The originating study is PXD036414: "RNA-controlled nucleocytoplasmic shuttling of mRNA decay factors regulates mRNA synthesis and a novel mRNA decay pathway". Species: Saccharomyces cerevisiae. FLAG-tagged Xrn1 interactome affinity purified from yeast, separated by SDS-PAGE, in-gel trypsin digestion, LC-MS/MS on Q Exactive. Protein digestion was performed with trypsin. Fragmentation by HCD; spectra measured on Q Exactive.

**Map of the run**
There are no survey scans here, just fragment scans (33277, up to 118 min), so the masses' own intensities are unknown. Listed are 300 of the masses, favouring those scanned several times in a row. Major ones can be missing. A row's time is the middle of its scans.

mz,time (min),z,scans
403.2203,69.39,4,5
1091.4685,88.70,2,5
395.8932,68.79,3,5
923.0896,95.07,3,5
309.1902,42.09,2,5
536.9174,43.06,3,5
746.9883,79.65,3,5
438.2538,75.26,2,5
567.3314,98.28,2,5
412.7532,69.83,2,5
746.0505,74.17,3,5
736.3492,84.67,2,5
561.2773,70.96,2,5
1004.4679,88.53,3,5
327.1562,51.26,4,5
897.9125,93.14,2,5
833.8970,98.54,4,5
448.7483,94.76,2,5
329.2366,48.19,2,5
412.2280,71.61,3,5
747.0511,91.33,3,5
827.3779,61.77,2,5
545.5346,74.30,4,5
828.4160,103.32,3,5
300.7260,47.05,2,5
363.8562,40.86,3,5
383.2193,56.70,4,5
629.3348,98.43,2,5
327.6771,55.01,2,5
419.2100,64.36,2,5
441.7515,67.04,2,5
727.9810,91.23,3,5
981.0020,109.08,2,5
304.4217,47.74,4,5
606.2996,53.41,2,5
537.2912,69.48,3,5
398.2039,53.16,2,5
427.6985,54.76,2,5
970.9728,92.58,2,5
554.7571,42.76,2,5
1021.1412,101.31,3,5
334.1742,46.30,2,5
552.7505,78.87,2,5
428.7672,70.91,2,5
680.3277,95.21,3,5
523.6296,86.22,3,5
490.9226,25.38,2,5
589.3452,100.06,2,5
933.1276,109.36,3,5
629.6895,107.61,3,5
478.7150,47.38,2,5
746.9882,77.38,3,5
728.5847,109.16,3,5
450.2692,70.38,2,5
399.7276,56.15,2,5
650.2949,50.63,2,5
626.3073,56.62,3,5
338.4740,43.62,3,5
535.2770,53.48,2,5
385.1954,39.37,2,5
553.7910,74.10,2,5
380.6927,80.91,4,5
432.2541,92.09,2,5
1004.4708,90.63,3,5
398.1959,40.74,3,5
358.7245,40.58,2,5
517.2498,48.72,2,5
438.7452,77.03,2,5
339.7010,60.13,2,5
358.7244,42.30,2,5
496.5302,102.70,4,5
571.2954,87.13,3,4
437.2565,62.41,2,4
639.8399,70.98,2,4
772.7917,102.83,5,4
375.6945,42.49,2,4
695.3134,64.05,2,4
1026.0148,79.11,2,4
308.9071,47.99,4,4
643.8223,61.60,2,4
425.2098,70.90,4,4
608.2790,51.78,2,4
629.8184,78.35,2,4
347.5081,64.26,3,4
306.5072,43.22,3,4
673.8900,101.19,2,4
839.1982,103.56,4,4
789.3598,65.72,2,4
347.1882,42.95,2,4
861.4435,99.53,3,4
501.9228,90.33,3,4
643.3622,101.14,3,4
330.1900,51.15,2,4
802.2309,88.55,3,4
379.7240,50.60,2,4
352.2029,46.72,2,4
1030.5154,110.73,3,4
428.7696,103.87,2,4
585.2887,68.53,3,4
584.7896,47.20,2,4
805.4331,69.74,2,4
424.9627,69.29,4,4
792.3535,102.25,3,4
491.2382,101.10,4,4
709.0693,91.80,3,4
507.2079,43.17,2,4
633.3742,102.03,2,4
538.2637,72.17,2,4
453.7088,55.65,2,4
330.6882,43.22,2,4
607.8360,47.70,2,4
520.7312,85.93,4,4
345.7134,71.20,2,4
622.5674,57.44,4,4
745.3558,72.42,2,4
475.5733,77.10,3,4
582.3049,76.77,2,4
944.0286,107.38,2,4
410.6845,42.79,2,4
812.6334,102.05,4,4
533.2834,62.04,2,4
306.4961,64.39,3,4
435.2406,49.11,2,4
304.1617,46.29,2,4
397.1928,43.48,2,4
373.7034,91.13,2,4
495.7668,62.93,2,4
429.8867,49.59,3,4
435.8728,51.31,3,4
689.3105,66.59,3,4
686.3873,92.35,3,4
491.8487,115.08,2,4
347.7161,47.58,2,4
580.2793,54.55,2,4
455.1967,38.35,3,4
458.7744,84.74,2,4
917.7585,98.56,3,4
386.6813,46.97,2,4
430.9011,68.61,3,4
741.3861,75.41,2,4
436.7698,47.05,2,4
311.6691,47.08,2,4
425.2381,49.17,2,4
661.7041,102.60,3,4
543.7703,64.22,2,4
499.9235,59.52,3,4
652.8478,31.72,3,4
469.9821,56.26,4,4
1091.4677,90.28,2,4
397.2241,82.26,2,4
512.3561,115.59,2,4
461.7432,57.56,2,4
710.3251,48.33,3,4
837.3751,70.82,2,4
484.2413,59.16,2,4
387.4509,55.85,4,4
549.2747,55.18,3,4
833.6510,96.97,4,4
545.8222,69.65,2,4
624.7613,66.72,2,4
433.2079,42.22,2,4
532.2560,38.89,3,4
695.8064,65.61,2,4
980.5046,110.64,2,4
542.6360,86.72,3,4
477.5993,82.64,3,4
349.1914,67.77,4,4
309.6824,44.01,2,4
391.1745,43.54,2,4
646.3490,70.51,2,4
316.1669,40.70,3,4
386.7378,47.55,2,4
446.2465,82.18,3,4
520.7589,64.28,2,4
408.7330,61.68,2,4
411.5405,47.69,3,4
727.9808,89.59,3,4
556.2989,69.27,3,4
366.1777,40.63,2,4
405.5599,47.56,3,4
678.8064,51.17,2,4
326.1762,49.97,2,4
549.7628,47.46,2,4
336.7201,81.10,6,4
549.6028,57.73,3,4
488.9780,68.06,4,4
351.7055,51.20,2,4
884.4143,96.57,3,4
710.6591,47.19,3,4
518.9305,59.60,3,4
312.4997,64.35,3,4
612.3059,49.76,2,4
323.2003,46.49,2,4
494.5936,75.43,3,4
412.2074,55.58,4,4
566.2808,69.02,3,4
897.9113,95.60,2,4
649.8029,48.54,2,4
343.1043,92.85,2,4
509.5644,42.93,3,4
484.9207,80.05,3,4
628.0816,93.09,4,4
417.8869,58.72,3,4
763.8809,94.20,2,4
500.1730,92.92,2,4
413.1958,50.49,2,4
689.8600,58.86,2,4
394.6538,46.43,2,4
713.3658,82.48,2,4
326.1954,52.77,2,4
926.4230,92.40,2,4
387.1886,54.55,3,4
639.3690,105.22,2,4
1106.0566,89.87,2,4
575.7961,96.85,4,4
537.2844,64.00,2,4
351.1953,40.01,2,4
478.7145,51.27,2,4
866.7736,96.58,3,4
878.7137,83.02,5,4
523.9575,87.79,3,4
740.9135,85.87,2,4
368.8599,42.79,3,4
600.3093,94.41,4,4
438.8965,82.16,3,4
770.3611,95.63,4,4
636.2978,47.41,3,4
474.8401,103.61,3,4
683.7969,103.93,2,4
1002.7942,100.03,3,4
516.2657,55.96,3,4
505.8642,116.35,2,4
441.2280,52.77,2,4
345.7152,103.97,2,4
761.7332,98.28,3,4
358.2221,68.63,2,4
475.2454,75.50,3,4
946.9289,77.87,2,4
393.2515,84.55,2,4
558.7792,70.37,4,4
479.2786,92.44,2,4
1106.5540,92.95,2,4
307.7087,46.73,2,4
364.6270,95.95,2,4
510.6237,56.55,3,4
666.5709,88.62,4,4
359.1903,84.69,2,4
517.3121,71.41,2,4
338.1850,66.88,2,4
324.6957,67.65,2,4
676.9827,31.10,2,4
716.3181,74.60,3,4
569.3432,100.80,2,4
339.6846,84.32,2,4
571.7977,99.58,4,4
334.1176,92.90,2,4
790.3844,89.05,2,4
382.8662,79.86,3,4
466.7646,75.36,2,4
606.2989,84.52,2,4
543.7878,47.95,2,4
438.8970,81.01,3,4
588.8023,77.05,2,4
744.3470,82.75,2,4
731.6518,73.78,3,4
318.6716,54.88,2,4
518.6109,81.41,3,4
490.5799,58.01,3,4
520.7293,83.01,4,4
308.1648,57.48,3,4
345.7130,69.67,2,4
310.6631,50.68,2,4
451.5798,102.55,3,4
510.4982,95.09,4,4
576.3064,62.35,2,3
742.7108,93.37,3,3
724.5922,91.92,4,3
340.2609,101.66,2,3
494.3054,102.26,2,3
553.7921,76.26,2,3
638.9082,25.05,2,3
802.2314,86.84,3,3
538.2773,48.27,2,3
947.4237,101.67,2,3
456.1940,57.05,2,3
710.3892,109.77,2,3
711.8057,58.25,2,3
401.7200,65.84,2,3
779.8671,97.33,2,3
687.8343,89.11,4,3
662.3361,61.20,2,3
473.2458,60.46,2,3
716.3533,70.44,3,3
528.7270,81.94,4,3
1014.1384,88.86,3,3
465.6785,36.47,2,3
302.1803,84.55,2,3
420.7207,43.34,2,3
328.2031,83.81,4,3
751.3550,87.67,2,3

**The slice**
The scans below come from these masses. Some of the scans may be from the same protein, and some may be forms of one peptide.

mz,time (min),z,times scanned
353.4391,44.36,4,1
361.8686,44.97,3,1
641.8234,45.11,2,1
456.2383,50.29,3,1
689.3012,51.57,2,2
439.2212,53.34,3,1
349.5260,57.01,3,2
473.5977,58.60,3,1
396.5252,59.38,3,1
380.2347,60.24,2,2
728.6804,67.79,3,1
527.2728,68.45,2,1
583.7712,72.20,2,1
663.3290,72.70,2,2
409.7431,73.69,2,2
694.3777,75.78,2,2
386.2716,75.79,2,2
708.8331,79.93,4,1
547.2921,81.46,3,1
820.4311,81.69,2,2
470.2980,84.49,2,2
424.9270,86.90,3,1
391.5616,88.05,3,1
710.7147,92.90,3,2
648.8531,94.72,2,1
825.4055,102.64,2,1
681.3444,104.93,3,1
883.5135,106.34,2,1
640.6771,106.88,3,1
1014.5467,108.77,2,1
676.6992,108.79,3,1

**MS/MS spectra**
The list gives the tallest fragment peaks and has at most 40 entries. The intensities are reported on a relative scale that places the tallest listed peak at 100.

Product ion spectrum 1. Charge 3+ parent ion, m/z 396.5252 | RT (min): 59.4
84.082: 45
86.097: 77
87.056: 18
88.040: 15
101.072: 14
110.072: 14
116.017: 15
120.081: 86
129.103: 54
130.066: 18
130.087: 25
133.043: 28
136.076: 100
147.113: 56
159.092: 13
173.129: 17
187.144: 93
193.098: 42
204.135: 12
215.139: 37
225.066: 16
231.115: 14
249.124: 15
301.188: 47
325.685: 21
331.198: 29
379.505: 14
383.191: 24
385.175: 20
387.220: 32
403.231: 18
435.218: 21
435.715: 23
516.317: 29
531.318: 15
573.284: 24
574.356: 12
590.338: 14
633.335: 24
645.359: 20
Interpretation: NWQHSAYPGK (90%)
Peaks accounted for: 147.113 -> y1, 204.135 -> y2, 301.188 -> y3, 129.103 -> y1-18, 130.087 -> y1-17, 435.218 -> y8-18^2, 435.715 -> y8-17^2, 87.056 -> a1, 84.082 -> imm(K-17), 101.072 -> imm(Q), 110.072 -> imm(H), 136.076 -> imm(Y), 159.092 -> imm(W)

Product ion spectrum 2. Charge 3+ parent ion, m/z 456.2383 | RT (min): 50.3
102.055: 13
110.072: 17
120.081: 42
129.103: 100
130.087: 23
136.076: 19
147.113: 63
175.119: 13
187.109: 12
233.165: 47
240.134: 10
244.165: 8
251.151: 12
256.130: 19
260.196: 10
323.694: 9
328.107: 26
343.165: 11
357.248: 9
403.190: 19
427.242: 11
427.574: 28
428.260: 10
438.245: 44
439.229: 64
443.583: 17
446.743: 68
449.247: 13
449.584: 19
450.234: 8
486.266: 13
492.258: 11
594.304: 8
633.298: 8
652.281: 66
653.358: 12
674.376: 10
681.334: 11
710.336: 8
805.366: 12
Interpretation: not identified

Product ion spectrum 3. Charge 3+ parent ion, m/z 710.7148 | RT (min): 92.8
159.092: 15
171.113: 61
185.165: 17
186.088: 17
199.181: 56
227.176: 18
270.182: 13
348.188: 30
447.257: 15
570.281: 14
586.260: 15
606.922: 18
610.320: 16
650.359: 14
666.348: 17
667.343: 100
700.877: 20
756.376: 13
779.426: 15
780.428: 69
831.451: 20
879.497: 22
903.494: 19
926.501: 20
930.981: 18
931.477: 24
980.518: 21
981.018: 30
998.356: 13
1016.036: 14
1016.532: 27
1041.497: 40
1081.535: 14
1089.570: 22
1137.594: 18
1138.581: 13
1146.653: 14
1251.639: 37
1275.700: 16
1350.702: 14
Interpretation: VAVYDAHVEGPLVIGYVNSK (99%)
Peaks accounted for: 348.188 -> y3, 447.257 -> y4, 610.320 -> y5, 667.343 -> y6, 780.428 -> y7, 879.497 -> y8, 1146.653 -> y11, 1275.700 -> y12, 930.981 -> y17^2, 980.518 -> y18^2, 1016.036 -> y19^2, 171.113 -> b2, 270.182 -> b3, 756.376 -> b7, 1041.497 -> b10, 1251.639 -> b12, 1350.702 -> b13, 931.477 -> y17^2 iso1, 981.018 -> y18^2 iso1, 1016.532 -> y19^2 iso1

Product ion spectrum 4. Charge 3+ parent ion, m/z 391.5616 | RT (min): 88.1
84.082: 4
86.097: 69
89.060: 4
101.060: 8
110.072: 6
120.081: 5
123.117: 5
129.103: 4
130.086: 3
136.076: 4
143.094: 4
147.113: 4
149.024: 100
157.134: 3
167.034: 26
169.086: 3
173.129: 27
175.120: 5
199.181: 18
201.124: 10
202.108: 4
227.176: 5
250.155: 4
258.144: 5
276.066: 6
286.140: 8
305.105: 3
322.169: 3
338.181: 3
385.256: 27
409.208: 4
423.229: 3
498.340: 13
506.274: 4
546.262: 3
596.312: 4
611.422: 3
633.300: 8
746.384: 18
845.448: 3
Interpretation: LLTVLSHFDK (99%)
Peaks accounted for: 147.113 -> y1, 409.208 -> y3, 546.262 -> y4, 633.300 -> y5, 746.384 -> y6, 845.448 -> y7, 423.229 -> y7^2, 227.176 -> b2, 129.103 -> y1-18, 130.086 -> y1-17, 199.181 -> a2, 338.181 -> internal-LSH, 84.082 -> imm(K-17), 86.097 -> imm(L/I), 110.072 -> imm(H), 120.081 -> imm(F)

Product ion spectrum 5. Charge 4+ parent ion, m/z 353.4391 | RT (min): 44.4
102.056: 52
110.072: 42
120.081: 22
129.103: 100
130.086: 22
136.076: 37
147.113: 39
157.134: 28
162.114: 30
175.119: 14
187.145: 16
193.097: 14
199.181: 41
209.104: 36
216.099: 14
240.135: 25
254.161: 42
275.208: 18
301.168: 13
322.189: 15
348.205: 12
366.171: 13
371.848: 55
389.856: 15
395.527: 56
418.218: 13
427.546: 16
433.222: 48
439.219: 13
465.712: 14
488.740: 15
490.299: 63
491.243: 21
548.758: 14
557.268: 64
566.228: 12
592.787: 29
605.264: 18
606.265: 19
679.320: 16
Interpretation: LLAHENNESQKK (99%)
Peaks accounted for: 147.113 -> y1, 275.208 -> y2, 490.299 -> y4, 488.740 -> y8^2, 557.268 -> y9^2, 371.848 -> y9^3, 592.787 -> y10^2, 395.527 -> y10^3, 433.222 -> y11^3, 129.103 -> y1-18, 130.086 -> y1-17, 301.168 -> y5-18^2, 548.758 -> y9-17^2, 199.181 -> a2, 209.104 -> internal-AH, 216.099 -> internal-SQ, 322.189 -> internal-LAH, 102.056 -> imm(E), 110.072 -> imm(H)

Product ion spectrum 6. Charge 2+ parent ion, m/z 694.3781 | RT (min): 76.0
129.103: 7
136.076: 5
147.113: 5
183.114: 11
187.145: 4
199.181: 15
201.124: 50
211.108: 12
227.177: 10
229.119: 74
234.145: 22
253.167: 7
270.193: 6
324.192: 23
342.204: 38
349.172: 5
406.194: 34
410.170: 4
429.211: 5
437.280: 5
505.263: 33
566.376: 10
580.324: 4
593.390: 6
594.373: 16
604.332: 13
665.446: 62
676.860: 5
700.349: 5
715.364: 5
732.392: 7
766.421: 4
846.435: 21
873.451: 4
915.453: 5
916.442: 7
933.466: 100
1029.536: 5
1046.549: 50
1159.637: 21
Interpretation: EVLLSNQVVGDSK (99%)
Peaks accounted for: 147.113 -> y1, 234.145 -> y2, 349.172 -> y3, 406.194 -> y4, 505.263 -> y5, 604.332 -> y6, 732.392 -> y7, 846.435 -> y8, 933.466 -> y9, 1046.549 -> y10, 1159.637 -> y11, 580.324 -> y11^2, 229.119 -> b2, 342.204 -> b3, 129.103 -> y1-18, 715.364 -> y7-17, 915.453 -> y9-18, 916.442 -> y9-17, 211.108 -> b2-18, 324.192 -> b3-18, 437.280 -> b4-18, 201.124 -> a2, 199.181 -> internal-LL-28, 227.177 -> internal-LL, 429.211 -> internal-SNQV

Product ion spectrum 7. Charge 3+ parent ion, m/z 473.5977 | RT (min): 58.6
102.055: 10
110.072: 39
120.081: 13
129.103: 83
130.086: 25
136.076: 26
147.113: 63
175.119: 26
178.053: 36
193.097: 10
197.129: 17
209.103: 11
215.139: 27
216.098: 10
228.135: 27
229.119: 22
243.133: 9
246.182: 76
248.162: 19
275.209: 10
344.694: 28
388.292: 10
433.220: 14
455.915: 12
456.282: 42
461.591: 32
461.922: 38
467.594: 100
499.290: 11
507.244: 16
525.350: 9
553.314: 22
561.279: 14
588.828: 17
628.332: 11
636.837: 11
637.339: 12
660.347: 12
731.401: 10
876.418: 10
Interpretation: ELAHQVTDHLKK (99%)
Peaks accounted for: 147.113 -> y1, 275.209 -> y2, 388.292 -> y3, 525.350 -> y4, 553.314 -> y9^2, 588.828 -> y10^2, 243.133 -> b2, 636.837 -> b11^2, 129.103 -> y1-18, 130.086 -> y1-17, 433.220 -> b4-18, 561.279 -> b5-18, 660.347 -> b6-18, 876.418 -> b8-18, 507.244 -> b9-18^2, 628.332 -> b11-17^2, 102.055 -> a1, 215.139 -> a2, 467.594 -> precursor-18^3, 209.103 -> internal-AH, 228.135 -> internal-QV, 110.072 -> imm(H), 637.339 -> b11^2 iso1

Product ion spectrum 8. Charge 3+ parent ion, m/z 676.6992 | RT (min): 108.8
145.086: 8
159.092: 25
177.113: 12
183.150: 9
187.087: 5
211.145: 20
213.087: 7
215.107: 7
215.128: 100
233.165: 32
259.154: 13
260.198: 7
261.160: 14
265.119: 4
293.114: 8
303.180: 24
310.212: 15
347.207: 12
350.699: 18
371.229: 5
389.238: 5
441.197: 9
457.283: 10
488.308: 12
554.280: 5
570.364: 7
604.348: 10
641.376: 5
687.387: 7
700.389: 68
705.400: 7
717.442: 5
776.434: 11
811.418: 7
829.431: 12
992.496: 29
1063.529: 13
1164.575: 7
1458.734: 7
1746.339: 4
Interpretation: FLPLVFFTAYEPDVELK (99%)
Peaks accounted for: 260.198 -> y2, 389.238 -> y3, 488.308 -> y4, 700.389 -> y6, 350.699 -> y6^2, 829.431 -> y7, 992.496 -> y8, 1063.529 -> y9, 1164.575 -> y10, 1458.734 -> y12, 261.160 -> b2, 570.364 -> b5, 717.442 -> b6, 371.229 -> y3-18, 811.418 -> y7-18, 233.165 -> a2, 183.150 -> internal-LP-28, 211.145 -> internal-LP, 213.087 -> internal-PD, 265.119 -> internal-YE-28, 293.114 -> internal-YE, 310.212 -> internal-PLV, 441.197 -> internal-EPDV, 457.283 -> internal-PLVF, 554.280 -> internal-PDVEL, 604.348 -> internal-PLVFF, 705.400 -> internal-PLVFFT

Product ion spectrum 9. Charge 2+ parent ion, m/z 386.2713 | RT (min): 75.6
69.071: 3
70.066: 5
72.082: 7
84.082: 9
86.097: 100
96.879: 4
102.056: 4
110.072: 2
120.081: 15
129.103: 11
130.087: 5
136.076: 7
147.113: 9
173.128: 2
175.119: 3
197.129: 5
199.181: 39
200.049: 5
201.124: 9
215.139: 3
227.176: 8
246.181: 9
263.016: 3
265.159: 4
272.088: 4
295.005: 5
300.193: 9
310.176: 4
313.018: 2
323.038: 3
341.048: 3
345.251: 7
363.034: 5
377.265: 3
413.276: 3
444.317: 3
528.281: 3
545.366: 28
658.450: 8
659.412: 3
Interpretation: LLTVVVK (99%)
Peaks accounted for: 147.113 -> y1, 246.181 -> y2, 345.251 -> y3, 444.317 -> y4, 545.366 -> y5, 658.450 -> y6, 227.176 -> b2, 129.103 -> y1-18, 130.087 -> y1-17, 199.181 -> a2, 377.265 -> precursor-18^2, 173.128 -> internal-TV-28, 197.129 -> internal-LT-18, 201.124 -> internal-TV, 215.139 -> internal-LT, 300.193 -> internal-TVV, 413.276 -> internal-LTVV, 72.082 -> imm(V), 84.082 -> imm(K-17), 86.097 -> imm(L/I)

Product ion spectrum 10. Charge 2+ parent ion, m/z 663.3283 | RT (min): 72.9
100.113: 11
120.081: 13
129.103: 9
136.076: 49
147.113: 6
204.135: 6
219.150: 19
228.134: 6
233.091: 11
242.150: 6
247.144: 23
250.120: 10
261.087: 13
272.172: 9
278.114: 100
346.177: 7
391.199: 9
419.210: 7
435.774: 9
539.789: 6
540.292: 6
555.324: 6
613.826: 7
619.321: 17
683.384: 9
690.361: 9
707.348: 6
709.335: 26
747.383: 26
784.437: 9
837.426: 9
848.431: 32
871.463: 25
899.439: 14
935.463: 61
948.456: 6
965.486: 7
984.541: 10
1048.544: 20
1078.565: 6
Interpretation: YNISTGASIM[+15.9949]PR (99%)
Peaks accounted for: 272.172 -> y2, 419.210 -> y3, 619.321 -> y5, 690.361 -> y6, 747.383 -> y7, 848.431 -> y8, 935.463 -> y9, 1048.544 -> y10, 278.114 -> b2, 391.199 -> b3, 555.324 -> y5-64, 683.384 -> y7-64, 784.437 -> y8-64, 871.463 -> y9-64, 261.087 -> b2-17, 250.120 -> a2, 228.134 -> internal-NI, 136.076 -> imm(Y)

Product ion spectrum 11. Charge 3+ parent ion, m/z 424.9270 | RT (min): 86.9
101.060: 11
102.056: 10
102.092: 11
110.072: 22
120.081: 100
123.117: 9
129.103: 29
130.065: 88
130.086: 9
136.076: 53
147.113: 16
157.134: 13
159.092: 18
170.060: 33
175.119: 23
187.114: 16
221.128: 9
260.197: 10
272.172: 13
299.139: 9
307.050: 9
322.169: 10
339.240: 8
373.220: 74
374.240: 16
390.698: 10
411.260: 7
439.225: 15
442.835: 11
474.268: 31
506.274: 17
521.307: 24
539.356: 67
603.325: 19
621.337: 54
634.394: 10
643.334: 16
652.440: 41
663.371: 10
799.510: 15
Interpretation: KPISLIFTPTR (99%)
Peaks accounted for: 175.119 -> y1, 373.220 -> y3, 187.114 -> y3^2, 474.268 -> y4, 621.337 -> y5, 339.240 -> b3, 539.356 -> b5, 652.440 -> b6, 799.510 -> b7, 603.325 -> y5-18, 411.260 -> internal-PISL, 120.081 -> imm(F)

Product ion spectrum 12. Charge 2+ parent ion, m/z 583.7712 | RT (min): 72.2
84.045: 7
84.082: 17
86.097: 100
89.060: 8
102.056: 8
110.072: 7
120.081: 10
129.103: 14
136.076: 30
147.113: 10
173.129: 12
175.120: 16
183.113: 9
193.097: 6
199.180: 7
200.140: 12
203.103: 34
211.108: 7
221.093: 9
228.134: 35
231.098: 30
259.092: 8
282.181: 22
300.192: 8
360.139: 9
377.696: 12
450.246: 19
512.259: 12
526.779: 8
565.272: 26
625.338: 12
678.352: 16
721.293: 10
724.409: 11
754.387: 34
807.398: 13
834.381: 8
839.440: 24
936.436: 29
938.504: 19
Interpretation: TEEEIDGAFR (99%)
Peaks accounted for: 175.120 -> y1, 450.246 -> y4, 565.272 -> y5, 678.352 -> y6, 807.398 -> y7, 936.436 -> y8, 231.098 -> b2, 360.139 -> b3, 203.103 -> a2, 259.092 -> internal-EE, 84.045 -> imm(E-18), 86.097 -> imm(L/I), 102.056 -> imm(E), 120.081 -> imm(F)
Probably co-isolated: INVDVIHAER [z=2] - 228.134 -> b2, 512.259 -> y4, 625.338 -> y5, 724.409 -> y6, 839.440 -> y7, 938.504 -> y8

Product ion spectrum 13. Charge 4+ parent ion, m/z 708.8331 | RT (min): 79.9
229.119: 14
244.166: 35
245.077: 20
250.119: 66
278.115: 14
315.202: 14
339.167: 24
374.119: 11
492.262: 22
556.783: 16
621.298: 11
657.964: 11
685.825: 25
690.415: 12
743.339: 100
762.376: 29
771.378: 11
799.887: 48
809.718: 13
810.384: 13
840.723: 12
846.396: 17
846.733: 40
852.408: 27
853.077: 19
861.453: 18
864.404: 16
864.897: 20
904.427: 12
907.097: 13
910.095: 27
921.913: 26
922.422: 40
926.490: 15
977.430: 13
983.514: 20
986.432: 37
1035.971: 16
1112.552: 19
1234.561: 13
Interpretation: NYQDKLVEDEIDEEEGPQKEEAPK (99%)
Peaks accounted for: 244.166 -> y2, 315.202 -> y3, 926.490 -> y8, 983.514 -> y9, 492.262 -> y9^2, 1112.552 -> y10, 556.783 -> y10^2, 621.298 -> y11^2, 685.825 -> y12^2, 743.339 -> y13^2, 799.887 -> y14^2, 864.404 -> y15^2, 921.913 -> y16^2, 986.432 -> y17^2, 657.964 -> y17^3, 1035.971 -> y18^2, 771.378 -> y20^3, 809.718 -> y21^3, 852.408 -> y22^3, 278.115 -> b2, 762.376 -> b6, 861.453 -> b7, 1234.561 -> b10, 977.430 -> y17-18^2, 250.119 -> a2, 229.119 -> internal-VE, 245.077 -> internal-ED, 374.119 -> internal-EDE, 922.422 -> y16^2 iso1

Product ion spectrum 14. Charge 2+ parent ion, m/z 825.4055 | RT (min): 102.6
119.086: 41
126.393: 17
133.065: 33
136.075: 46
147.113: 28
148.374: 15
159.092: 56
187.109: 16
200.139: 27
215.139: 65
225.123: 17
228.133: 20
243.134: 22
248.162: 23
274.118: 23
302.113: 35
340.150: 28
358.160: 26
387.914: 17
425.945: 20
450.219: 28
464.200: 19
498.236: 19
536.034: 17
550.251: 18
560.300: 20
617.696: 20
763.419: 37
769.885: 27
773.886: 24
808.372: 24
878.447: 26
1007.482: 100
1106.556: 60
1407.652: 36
Interpretation: EIDWVEDSLLSDTK (90%)
Peaks accounted for: 147.113 -> y1, 248.162 -> y2, 450.219 -> y4, 763.419 -> y7, 878.447 -> y8, 1007.482 -> y9, 1106.556 -> y10, 1407.652 -> y12, 243.134 -> b2, 358.160 -> b3, 225.123 -> b2-18, 340.150 -> b3-18, 215.139 -> a2, 274.118 -> internal-DW-28, 302.113 -> internal-DW, 159.092 -> imm(W)

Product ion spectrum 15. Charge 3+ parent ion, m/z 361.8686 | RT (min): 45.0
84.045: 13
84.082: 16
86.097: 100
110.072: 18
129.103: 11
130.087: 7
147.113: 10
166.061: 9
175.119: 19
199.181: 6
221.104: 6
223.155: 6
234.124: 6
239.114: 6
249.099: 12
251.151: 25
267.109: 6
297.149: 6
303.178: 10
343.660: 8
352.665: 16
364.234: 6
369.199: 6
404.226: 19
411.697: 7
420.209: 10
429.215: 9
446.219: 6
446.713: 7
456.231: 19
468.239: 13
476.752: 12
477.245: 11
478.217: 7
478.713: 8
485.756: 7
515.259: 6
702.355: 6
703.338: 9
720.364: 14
Interpretation: ILHTSQTQR (99%)
Peaks accounted for: 175.119 -> y1, 303.178 -> y2, 404.226 -> y3, 720.364 -> y6, 429.215 -> y7^2, 485.756 -> y8^2, 364.234 -> b3, 515.259 -> y4-17, 702.355 -> y6-18, 703.338 -> y6-17, 420.209 -> y7-18^2, 476.752 -> y8-18^2, 477.245 -> y8-17^2, 199.181 -> a2, 221.104 -> internal-HT-18, 223.155 -> internal-LH-28, 239.114 -> internal-HT, 251.151 -> internal-LH, 84.045 -> imm(Q-17), 86.097 -> imm(L/I), 110.072 -> imm(H)

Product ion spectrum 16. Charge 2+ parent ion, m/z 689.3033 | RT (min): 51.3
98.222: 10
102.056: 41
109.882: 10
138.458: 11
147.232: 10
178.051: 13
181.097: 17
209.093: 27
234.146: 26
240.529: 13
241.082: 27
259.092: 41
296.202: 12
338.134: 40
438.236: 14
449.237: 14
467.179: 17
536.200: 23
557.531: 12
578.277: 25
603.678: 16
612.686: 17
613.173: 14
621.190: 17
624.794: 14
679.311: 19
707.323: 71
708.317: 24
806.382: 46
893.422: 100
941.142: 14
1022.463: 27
Interpretation: EPEESVEENTSK (99%)
Peaks accounted for: 234.146 -> y2, 449.237 -> y4, 578.277 -> y5, 707.323 -> y6, 806.382 -> y7, 893.422 -> y8, 1022.463 -> y9, 624.794 -> y11^2, 209.093 -> b2-18, 338.134 -> b3-18, 467.179 -> b4-18, 102.056 -> a1, 241.082 -> internal-EE-18, 259.092 -> internal-EE

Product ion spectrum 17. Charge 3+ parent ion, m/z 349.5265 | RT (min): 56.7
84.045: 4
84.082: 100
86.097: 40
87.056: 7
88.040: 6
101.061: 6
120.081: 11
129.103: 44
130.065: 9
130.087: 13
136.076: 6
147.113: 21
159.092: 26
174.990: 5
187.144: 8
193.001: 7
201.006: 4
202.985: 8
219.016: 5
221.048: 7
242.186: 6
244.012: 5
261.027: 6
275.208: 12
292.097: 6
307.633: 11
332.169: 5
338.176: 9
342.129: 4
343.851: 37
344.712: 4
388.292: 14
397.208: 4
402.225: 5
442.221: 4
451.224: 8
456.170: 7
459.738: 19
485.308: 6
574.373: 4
Interpretation: KDDNWLKK (99%)
Peaks accounted for: 147.113 -> y1, 275.208 -> y2, 388.292 -> y3, 574.373 -> y4, 344.712 -> y5^2, 402.225 -> y6^2, 459.738 -> y7^2, 129.103 -> y1-18, 130.087 -> y1-17, 451.224 -> y7-17^2, 342.129 -> b3-17, 456.170 -> b4-17, 442.221 -> b7-17^2, 343.851 -> precursor-17^3, 242.186 -> internal-LK, 84.082 -> imm(K-17), 86.097 -> imm(L/I), 87.056 -> imm(N), 88.040 -> imm(D), 159.092 -> imm(W)

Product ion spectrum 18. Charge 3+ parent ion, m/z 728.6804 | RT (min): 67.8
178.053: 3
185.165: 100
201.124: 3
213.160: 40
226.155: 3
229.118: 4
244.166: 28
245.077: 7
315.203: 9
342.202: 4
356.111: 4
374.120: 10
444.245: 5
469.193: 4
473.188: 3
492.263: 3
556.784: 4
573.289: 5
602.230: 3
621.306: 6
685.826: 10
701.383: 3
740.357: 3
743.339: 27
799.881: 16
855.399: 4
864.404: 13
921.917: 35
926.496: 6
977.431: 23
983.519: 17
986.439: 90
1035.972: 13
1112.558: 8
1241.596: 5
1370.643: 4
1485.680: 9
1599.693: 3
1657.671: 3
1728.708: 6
Relative to scan 13, this peptide measures about 648.28 Da lighter. Shared peaks include that scan's y11^2, y12^2, y13^2, y14^2, y15^2, y16^2, y17^2 and y18^2.
Interpretation: LVEDEIDEEEGPQKEEAPK (99%)
Peaks accounted for: 244.166 -> y2, 315.203 -> y3, 444.245 -> y4, 573.289 -> y5, 701.383 -> y6, 926.496 -> y8, 983.519 -> y9, 492.263 -> y9^2, 1112.558 -> y10, 556.784 -> y10^2, 1241.596 -> y11, 621.306 -> y11^2, 1370.643 -> y12, 685.826 -> y12^2, 1485.680 -> y13, 743.339 -> y13^2, 799.881 -> y14^2, 864.404 -> y15^2, 921.917 -> y16^2, 986.439 -> y17^2, 1035.972 -> y18^2, 213.160 -> b2, 342.202 -> b3, 226.155 -> y2-18, 855.399 -> y15-18^2, 977.431 -> y17-18^2, 185.165 -> a2, 201.124 -> internal-VE-28, 229.118 -> internal-VE, 245.077 -> internal-ED, 356.111 -> internal-EDE-18, 374.120 -> internal-EDE, 473.188 -> internal-VEDE

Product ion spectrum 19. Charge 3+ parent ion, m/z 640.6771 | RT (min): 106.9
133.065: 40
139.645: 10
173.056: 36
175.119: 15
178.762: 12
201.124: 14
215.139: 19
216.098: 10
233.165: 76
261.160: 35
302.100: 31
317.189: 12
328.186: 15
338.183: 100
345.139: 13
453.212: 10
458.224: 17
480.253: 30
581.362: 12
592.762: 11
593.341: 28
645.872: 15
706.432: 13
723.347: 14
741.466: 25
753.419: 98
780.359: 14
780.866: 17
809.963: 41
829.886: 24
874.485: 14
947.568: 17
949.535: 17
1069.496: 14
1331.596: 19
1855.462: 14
Interpretation: GDELSQELVDKLIYAAR (99%)
Peaks accounted for: 175.119 -> y1, 317.189 -> y3, 480.253 -> y4, 593.341 -> y5, 706.432 -> y6, 949.535 -> y8, 581.362 -> y10^2, 645.872 -> y11^2, 753.419 -> y13^2, 809.963 -> y14^2, 874.485 -> y15^2, 173.056 -> b2, 302.100 -> b3, 201.124 -> internal-LS, 216.098 -> internal-SQ, 328.186 -> internal-LVD, 345.139 -> internal-SQE, 458.224 -> internal-ELSQ

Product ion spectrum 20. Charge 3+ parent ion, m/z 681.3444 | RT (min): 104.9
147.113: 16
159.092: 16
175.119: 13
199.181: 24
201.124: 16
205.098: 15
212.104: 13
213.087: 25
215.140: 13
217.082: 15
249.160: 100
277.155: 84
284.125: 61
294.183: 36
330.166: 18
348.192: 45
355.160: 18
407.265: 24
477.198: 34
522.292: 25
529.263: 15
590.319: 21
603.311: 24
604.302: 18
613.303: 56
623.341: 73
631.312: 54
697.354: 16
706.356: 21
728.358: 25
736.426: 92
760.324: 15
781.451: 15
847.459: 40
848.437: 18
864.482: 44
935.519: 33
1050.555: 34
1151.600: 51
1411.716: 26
Interpretation: LYAPDAPYTDAQLTDIFK (99%)
Peaks accounted for: 147.113 -> y1, 294.183 -> y2, 407.265 -> y3, 522.292 -> y4, 623.341 -> y5, 736.426 -> y6, 864.482 -> y7, 935.519 -> y8, 1050.555 -> y9, 1151.600 -> y10, 1411.716 -> y12, 706.356 -> y12^2, 277.155 -> b2, 348.192 -> b3, 631.312 -> b6, 728.358 -> b7, 847.459 -> y7-17, 697.354 -> y12-18^2, 613.303 -> b6-18, 249.160 -> a2, 603.311 -> a6, 213.087 -> internal-PD, 215.140 -> internal-LT, 217.082 -> internal-TD, 284.125 -> internal-APD, 330.166 -> internal-LTD, 355.160 -> internal-APDA, 477.198 -> internal-PYTD

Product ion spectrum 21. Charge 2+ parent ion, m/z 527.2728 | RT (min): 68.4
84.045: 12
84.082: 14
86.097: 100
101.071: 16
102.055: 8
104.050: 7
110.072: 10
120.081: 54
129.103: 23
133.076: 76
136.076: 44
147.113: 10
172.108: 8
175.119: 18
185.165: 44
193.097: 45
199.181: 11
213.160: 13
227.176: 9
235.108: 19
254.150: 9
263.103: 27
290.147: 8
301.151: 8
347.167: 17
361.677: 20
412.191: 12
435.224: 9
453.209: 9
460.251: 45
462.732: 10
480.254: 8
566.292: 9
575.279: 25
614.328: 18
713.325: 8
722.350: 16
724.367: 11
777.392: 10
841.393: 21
Interpretation: LVQM[+15.9949]LYDR (99%)
Peaks accounted for: 175.119 -> y1, 290.147 -> y2, 453.209 -> y3, 566.292 -> y4, 713.325 -> y5, 841.393 -> y6, 213.160 -> b2, 777.392 -> y6-64, 412.191 -> y6-18^2, 185.165 -> a2, 84.045 -> imm(Q-17), 86.097 -> imm(L/I), 101.071 -> imm(Q), 136.076 -> imm(Y)

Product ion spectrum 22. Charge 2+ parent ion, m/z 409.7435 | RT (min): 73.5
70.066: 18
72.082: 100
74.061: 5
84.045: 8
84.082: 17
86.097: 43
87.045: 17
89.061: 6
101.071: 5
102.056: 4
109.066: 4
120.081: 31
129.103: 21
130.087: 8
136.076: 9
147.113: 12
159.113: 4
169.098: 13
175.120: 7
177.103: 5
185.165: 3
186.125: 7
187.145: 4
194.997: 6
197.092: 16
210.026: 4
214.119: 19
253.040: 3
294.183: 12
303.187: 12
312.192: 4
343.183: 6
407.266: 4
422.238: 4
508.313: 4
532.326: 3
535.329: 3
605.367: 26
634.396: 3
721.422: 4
Interpretation: VNPTLFK (99%)
Peaks accounted for: 147.113 -> y1, 294.183 -> y2, 407.266 -> y3, 508.313 -> y4, 605.367 -> y5, 303.187 -> y5^2, 214.119 -> b2, 129.103 -> y1-18, 130.087 -> y1-17, 197.092 -> b2-17, 186.125 -> a2, 312.192 -> internal-PTL, 70.066 -> imm(P), 72.082 -> imm(V), 74.061 -> imm(T), 84.082 -> imm(K-17), 86.097 -> imm(L/I), 120.081 -> imm(F)

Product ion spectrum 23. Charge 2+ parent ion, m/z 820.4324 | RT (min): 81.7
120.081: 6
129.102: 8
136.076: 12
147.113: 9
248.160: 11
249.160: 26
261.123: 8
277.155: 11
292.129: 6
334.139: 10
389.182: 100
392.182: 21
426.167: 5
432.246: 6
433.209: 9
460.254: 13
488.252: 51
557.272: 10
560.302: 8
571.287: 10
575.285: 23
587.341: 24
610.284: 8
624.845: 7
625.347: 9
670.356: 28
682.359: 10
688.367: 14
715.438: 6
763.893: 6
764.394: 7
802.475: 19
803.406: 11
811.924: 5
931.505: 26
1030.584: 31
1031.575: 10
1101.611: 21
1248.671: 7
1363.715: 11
Interpretation: LYDFAVESKPEITK (99%)
Peaks accounted for: 147.113 -> y1, 248.160 -> y2, 587.341 -> y5, 715.438 -> y6, 802.475 -> y7, 931.505 -> y8, 1030.584 -> y9, 1101.611 -> y10, 1248.671 -> y11, 624.845 -> y11^2, 1363.715 -> y12, 682.359 -> y12^2, 763.893 -> y13^2, 277.155 -> b2, 392.182 -> b3, 610.284 -> b5, 129.102 -> y1-18, 249.160 -> a2, 811.924 -> precursor-17^2, 334.139 -> internal-DFA, 426.167 -> internal-YDF, 433.209 -> internal-DFAV, 120.081 -> imm(F), 136.076 -> imm(Y), 625.347 -> y11^2 iso1, 764.394 -> y13^2 iso1

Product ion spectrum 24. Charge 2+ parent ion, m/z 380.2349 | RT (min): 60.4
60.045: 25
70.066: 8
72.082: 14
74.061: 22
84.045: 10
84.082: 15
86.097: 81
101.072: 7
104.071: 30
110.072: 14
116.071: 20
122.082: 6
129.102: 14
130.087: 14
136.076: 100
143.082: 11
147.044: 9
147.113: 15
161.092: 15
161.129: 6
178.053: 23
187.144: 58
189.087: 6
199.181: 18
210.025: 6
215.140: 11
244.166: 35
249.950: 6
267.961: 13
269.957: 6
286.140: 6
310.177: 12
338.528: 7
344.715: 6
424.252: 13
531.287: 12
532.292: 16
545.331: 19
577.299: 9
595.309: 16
Interpretation: TLSTIPK (80%); or another sequence or form (20%)
Peaks accounted for: 147.113 -> y1, 244.166 -> y2, 545.331 -> y5, 215.140 -> b2, 129.102 -> y1-18, 130.087 -> y1-17, 74.061 -> a1, 187.144 -> a2, 60.045 -> imm(S), 70.066 -> imm(P), 84.082 -> imm(K-17), 86.097 -> imm(L/I)

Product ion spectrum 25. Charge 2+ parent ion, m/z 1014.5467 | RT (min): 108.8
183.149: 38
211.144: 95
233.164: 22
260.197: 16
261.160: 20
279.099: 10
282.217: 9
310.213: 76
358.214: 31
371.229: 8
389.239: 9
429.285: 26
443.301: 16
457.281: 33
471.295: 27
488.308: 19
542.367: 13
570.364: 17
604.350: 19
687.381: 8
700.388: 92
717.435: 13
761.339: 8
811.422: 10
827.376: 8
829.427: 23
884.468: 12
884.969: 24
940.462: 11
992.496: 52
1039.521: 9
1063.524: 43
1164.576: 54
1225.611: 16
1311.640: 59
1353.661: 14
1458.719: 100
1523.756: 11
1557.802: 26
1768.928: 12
The same neutral mass as scan 8, in a different charge state and at about the same time. The peaks in common include scan 8's y3, y4, y6, y7, y8, y9, y10 and y12.
Interpretation: FLPLVFFTAYEPDVELK (99%)
Peaks accounted for: 260.197 -> y2, 389.239 -> y3, 488.308 -> y4, 700.388 -> y6, 829.427 -> y7, 992.496 -> y8, 1063.524 -> y9, 1164.576 -> y10, 1311.640 -> y11, 1458.719 -> y12, 1557.802 -> y13, 884.468 -> y15^2, 261.160 -> b2, 358.214 -> b3, 471.295 -> b4, 570.364 -> b5, 717.435 -> b6, 371.229 -> y3-18, 811.422 -> y7-18, 233.164 -> a2, 443.301 -> a4, 542.367 -> a5, 183.149 -> internal-LP-28, 211.144 -> internal-LP, 310.213 -> internal-PLV, 457.281 -> internal-PLVF, 604.350 -> internal-PLVFF, 884.969 -> y15^2 iso1

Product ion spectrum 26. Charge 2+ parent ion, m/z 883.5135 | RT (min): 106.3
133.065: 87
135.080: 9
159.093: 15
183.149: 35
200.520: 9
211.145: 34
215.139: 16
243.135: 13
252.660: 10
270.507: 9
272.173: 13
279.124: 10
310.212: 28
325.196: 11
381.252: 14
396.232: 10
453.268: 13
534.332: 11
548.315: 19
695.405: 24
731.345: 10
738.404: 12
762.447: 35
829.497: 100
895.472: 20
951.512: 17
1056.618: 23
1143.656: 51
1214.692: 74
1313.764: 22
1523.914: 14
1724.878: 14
Interpretation: EIPLVASNIPAIYLPR (99%)
Peaks accounted for: 272.173 -> y2, 548.315 -> y4, 829.497 -> y7, 1056.618 -> y9, 1143.656 -> y10, 1214.692 -> y11, 1313.764 -> y12, 1523.914 -> y14, 762.447 -> y14^2, 243.135 -> b2, 453.268 -> b4, 534.332 -> b5-18, 215.139 -> a2, 183.149 -> internal-IP-28, 211.145 -> internal-IP, 310.212 -> internal-PLV, 381.252 -> internal-PLVA

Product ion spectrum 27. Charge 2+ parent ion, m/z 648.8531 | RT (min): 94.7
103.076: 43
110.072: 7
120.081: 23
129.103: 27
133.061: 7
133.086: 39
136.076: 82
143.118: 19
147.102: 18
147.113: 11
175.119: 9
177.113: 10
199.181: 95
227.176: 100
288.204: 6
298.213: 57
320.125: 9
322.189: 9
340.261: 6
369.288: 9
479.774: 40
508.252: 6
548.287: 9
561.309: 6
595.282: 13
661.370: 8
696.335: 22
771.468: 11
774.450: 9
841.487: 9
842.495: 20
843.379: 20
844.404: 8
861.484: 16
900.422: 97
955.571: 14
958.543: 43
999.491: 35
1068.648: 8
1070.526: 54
Interpretation: LLAVGFTSGEFR (99%)
Peaks accounted for: 175.119 -> y1, 322.189 -> y2, 508.252 -> y4, 595.282 -> y5, 696.335 -> y6, 900.422 -> y8, 999.491 -> y9, 1070.526 -> y10, 227.176 -> b2, 298.213 -> b3, 199.181 -> a2, 120.081 -> imm(F)

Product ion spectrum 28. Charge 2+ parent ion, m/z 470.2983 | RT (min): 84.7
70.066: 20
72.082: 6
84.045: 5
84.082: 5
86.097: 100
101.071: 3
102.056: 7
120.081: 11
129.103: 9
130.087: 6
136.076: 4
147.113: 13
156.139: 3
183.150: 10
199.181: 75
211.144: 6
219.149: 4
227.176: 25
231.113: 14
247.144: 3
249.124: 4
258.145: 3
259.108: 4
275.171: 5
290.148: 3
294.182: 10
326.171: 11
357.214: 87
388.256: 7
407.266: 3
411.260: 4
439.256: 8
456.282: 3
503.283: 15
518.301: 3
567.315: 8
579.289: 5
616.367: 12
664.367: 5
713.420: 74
Interpretation: ILPLDLQK (99%)
Peaks accounted for: 147.113 -> y1, 275.171 -> y2, 388.256 -> y3, 503.283 -> y4, 616.367 -> y5, 713.420 -> y6, 357.214 -> y6^2, 227.176 -> b2, 129.103 -> y1-18, 130.087 -> y1-17, 258.145 -> y2-17, 199.181 -> a2, 183.150 -> internal-LP-28, 211.144 -> internal-LP, 326.171 -> internal-PLD, 439.256 -> internal-LPLD, 567.315 -> internal-PLDLQ, 70.066 -> imm(P), 84.045 -> imm(Q-17), 84.082 -> imm(K-17), 86.097 -> imm(L/I), 101.071 -> imm(Q)

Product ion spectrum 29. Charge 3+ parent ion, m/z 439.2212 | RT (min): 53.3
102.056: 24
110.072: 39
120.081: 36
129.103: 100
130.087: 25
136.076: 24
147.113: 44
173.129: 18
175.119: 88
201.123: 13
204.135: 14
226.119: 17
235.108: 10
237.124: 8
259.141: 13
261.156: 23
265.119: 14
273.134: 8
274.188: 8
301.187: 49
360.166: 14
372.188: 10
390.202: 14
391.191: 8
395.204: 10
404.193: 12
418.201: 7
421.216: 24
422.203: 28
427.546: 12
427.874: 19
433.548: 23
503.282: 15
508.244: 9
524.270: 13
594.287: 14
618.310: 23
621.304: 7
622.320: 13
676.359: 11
Compared with scan 1, this peptide measures about 128.09 Da heavier. Shared peaks include scan 1's y1, y2 and y3.
Interpretation: KNWQHSAYPGK (90%)
Peaks accounted for: 147.113 -> y1, 204.135 -> y2, 301.187 -> y3, 622.320 -> y6, 594.287 -> y10^2, 391.191 -> b6^2, 508.244 -> b8^2, 129.103 -> y1-18, 130.087 -> y1-17, 226.119 -> b2-17, 418.201 -> b7-17^2, 433.548 -> precursor-17^3, 110.072 -> imm(H), 136.076 -> imm(Y)

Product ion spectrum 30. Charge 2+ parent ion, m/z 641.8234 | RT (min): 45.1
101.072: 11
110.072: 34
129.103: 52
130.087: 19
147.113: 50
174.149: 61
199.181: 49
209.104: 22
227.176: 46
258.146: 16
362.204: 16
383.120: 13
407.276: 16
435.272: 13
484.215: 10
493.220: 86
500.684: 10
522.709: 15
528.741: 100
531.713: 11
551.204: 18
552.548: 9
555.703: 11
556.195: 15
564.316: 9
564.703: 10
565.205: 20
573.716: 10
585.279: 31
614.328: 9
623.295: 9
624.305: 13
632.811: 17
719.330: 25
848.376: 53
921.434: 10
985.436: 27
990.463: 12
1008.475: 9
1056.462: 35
Relative to scan 5, the neutral mass is about 128.10 Da lighter. Recurring here: scan 5's y1. Shifted by that mass, divided by the ion's charge: scan 5's y4 to 362.204 (y3 here), y9^2 to 493.220 (y8^2 here), y10^2 to 528.741 (y9^2 here).
Interpretation: LLAHENNESQK (99%)
Peaks accounted for: 147.113 -> y1, 362.204 -> y3, 719.330 -> y6, 848.376 -> y7, 985.436 -> y8, 493.220 -> y8^2, 1056.462 -> y9, 528.741 -> y9^2, 585.279 -> y10^2, 227.176 -> b2, 435.272 -> b4, 564.316 -> b5, 921.434 -> b8, 1008.475 -> b9, 129.103 -> y1-18, 130.087 -> y1-17, 258.146 -> y2-17, 484.215 -> y8-18^2, 990.463 -> b9-18, 199.181 -> a2, 407.276 -> a4, 209.104 -> internal-AH, 101.072 -> imm(Q), 110.072 -> imm(H)

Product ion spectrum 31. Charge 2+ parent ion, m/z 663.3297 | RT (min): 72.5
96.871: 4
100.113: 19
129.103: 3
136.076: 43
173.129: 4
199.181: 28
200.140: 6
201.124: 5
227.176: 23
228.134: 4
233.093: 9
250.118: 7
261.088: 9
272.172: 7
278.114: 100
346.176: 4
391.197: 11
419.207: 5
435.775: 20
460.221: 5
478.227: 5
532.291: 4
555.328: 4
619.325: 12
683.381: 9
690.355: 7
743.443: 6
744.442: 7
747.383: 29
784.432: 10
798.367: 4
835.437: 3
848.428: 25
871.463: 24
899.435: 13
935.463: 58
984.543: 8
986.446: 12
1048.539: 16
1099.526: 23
The same precursor as scan 10 and at about the same time. Shared peaks include scan 10's y2, y3, y5, y6, y7, y8, y9 and y10.
Interpretation: YNISTGASIM[+15.9949]PR (99%)
Peaks accounted for: 272.172 -> y2, 419.207 -> y3, 532.291 -> y4, 619.325 -> y5, 690.355 -> y6, 747.383 -> y7, 848.428 -> y8, 935.463 -> y9, 1048.539 -> y10, 278.114 -> b2, 391.197 -> b3, 478.227 -> b4, 555.328 -> y5-64, 683.381 -> y7-64, 784.432 -> y8-64, 871.463 -> y9-64, 984.543 -> y10-64, 261.088 -> b2-17, 460.221 -> b4-18, 250.118 -> a2, 173.129 -> internal-IS-28, 200.140 -> internal-NI-28, 201.124 -> internal-IS, 228.134 -> internal-NI, 136.076 -> imm(Y)

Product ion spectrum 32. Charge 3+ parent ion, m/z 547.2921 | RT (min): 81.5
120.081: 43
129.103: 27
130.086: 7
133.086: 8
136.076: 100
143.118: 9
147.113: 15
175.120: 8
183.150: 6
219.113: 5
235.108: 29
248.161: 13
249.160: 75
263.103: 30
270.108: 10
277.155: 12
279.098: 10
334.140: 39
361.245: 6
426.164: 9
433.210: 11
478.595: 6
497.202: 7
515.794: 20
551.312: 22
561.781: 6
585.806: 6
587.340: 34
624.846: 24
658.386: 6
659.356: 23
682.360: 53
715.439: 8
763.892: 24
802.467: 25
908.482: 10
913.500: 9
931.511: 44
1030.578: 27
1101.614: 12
The same neutral mass as scan 23, at another charge and at about the same time. Shared peaks include that scan's y6, y7, y8, y9, y10, y11^2, y12^2 and y13^2.
Interpretation: LYDFAVESKPEITK (99%)
Peaks accounted for: 147.113 -> y1, 248.161 -> y2, 361.245 -> y3, 587.340 -> y5, 715.439 -> y6, 802.467 -> y7, 931.511 -> y8, 1030.578 -> y9, 515.794 -> y9^2, 1101.614 -> y10, 551.312 -> y10^2, 624.846 -> y11^2, 682.360 -> y12^2, 763.892 -> y13^2, 277.155 -> b2, 129.103 -> y1-18, 130.086 -> y1-17, 913.500 -> y8-18, 249.160 -> a2, 219.113 -> internal-FA, 235.108 -> internal-DF-28, 263.103 -> internal-DF, 279.098 -> internal-YD, 334.140 -> internal-DFA, 426.164 -> internal-YDF, 433.210 -> internal-DFAV, 497.202 -> internal-YDFA, 120.081 -> imm(F), 136.076 -> imm(Y)

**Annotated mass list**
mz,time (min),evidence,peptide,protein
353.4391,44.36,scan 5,LLAHENNESQKK,PDS5
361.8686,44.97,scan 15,ILHTSQTQR,PDS5
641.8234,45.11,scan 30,LLAHENNESQK,PDS5
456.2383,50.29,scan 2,unknown,-
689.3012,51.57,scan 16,EPEESVEENTSK,UBP3
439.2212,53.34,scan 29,KNWQHSAYPGK,PDS5
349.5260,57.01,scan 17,KDDNWLKK,MAK5
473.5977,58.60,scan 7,ELAHQVTDHLKK,MAK5
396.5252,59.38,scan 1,NWQHSAYPGK,PDS5
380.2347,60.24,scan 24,TLSTIPK (uncertain),"UBP3, if the peptide is right"
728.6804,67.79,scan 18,LVEDEIDEEEGPQKEEAPK,PDS5
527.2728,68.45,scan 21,LVQM[+15.9949]LYDR,VPS33
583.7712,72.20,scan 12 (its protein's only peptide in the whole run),TEEEIDGAFR,SEY1 (rests on one peptide)
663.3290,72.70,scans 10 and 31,YNISTGASIM[+15.9949]PR,PDS5
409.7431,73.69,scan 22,VNPTLFK,PDS5
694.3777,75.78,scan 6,EVLLSNQVVGDSK,PDS5
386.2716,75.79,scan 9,LLTVVVK,PDS5
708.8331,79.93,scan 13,NYQDKLVEDEIDEEEGPQKEEAPK,PDS5
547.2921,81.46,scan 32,LYDFAVESKPEITK,PDS5
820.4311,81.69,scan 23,LYDFAVESKPEITK,PDS5
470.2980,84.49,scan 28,ILPLDLQK,PDS5
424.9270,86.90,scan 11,KPISLIFTPTR,MAK5
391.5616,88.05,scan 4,LLTVLSHFDK,PDS5
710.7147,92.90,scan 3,VAVYDAHVEGPLVIGYVNSK,MEX67
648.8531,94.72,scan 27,LLAVGFTSGEFR,PWP2
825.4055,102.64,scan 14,EIDWVEDSLLSDTK,PDS5
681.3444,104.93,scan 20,LYAPDAPYTDAQLTDIFK,PDS5
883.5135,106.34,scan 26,EIPLVASNIPAIYLPR,PWP2
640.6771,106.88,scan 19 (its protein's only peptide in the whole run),GDELSQELVDKLIYAAR,MNN1 (rests on one peptide)
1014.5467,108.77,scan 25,FLPLVFFTAYEPDVELK,PDS5
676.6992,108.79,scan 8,FLPLVFFTAYEPDVELK,PDS5

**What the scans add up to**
- Scans 1, 4, 5, 6, 8, 9, 10, 13, 14, 15, 18, 20, 22, 23, 25, 28, 29, 30, 31 and 32: 17 peptides of Sister chromatid cohesion protein PDS5 (PDS5, Q04264). These scans cover residues 86-103, 255-261, 490-499, 616-627, 678-684, 739-752, 775-782, 818-830, 832-845, 977-993, 1079-1102, 1129-1139, 1183-1191 and 1198-1209 of its 1277 residues.
- Scans 7, 11 and 17: 3 peptides of ATP-dependent RNA helicase MAK5 (MAK5, P38112). These scans cover residues 243-265 and 660-667 of its 773 residues.
- Scans 26 and 27: 2 peptides of Periodic tryptophan protein 2 (PWP2, P25635). These scans cover residues 274-285 and 762-777 of its 923 residues.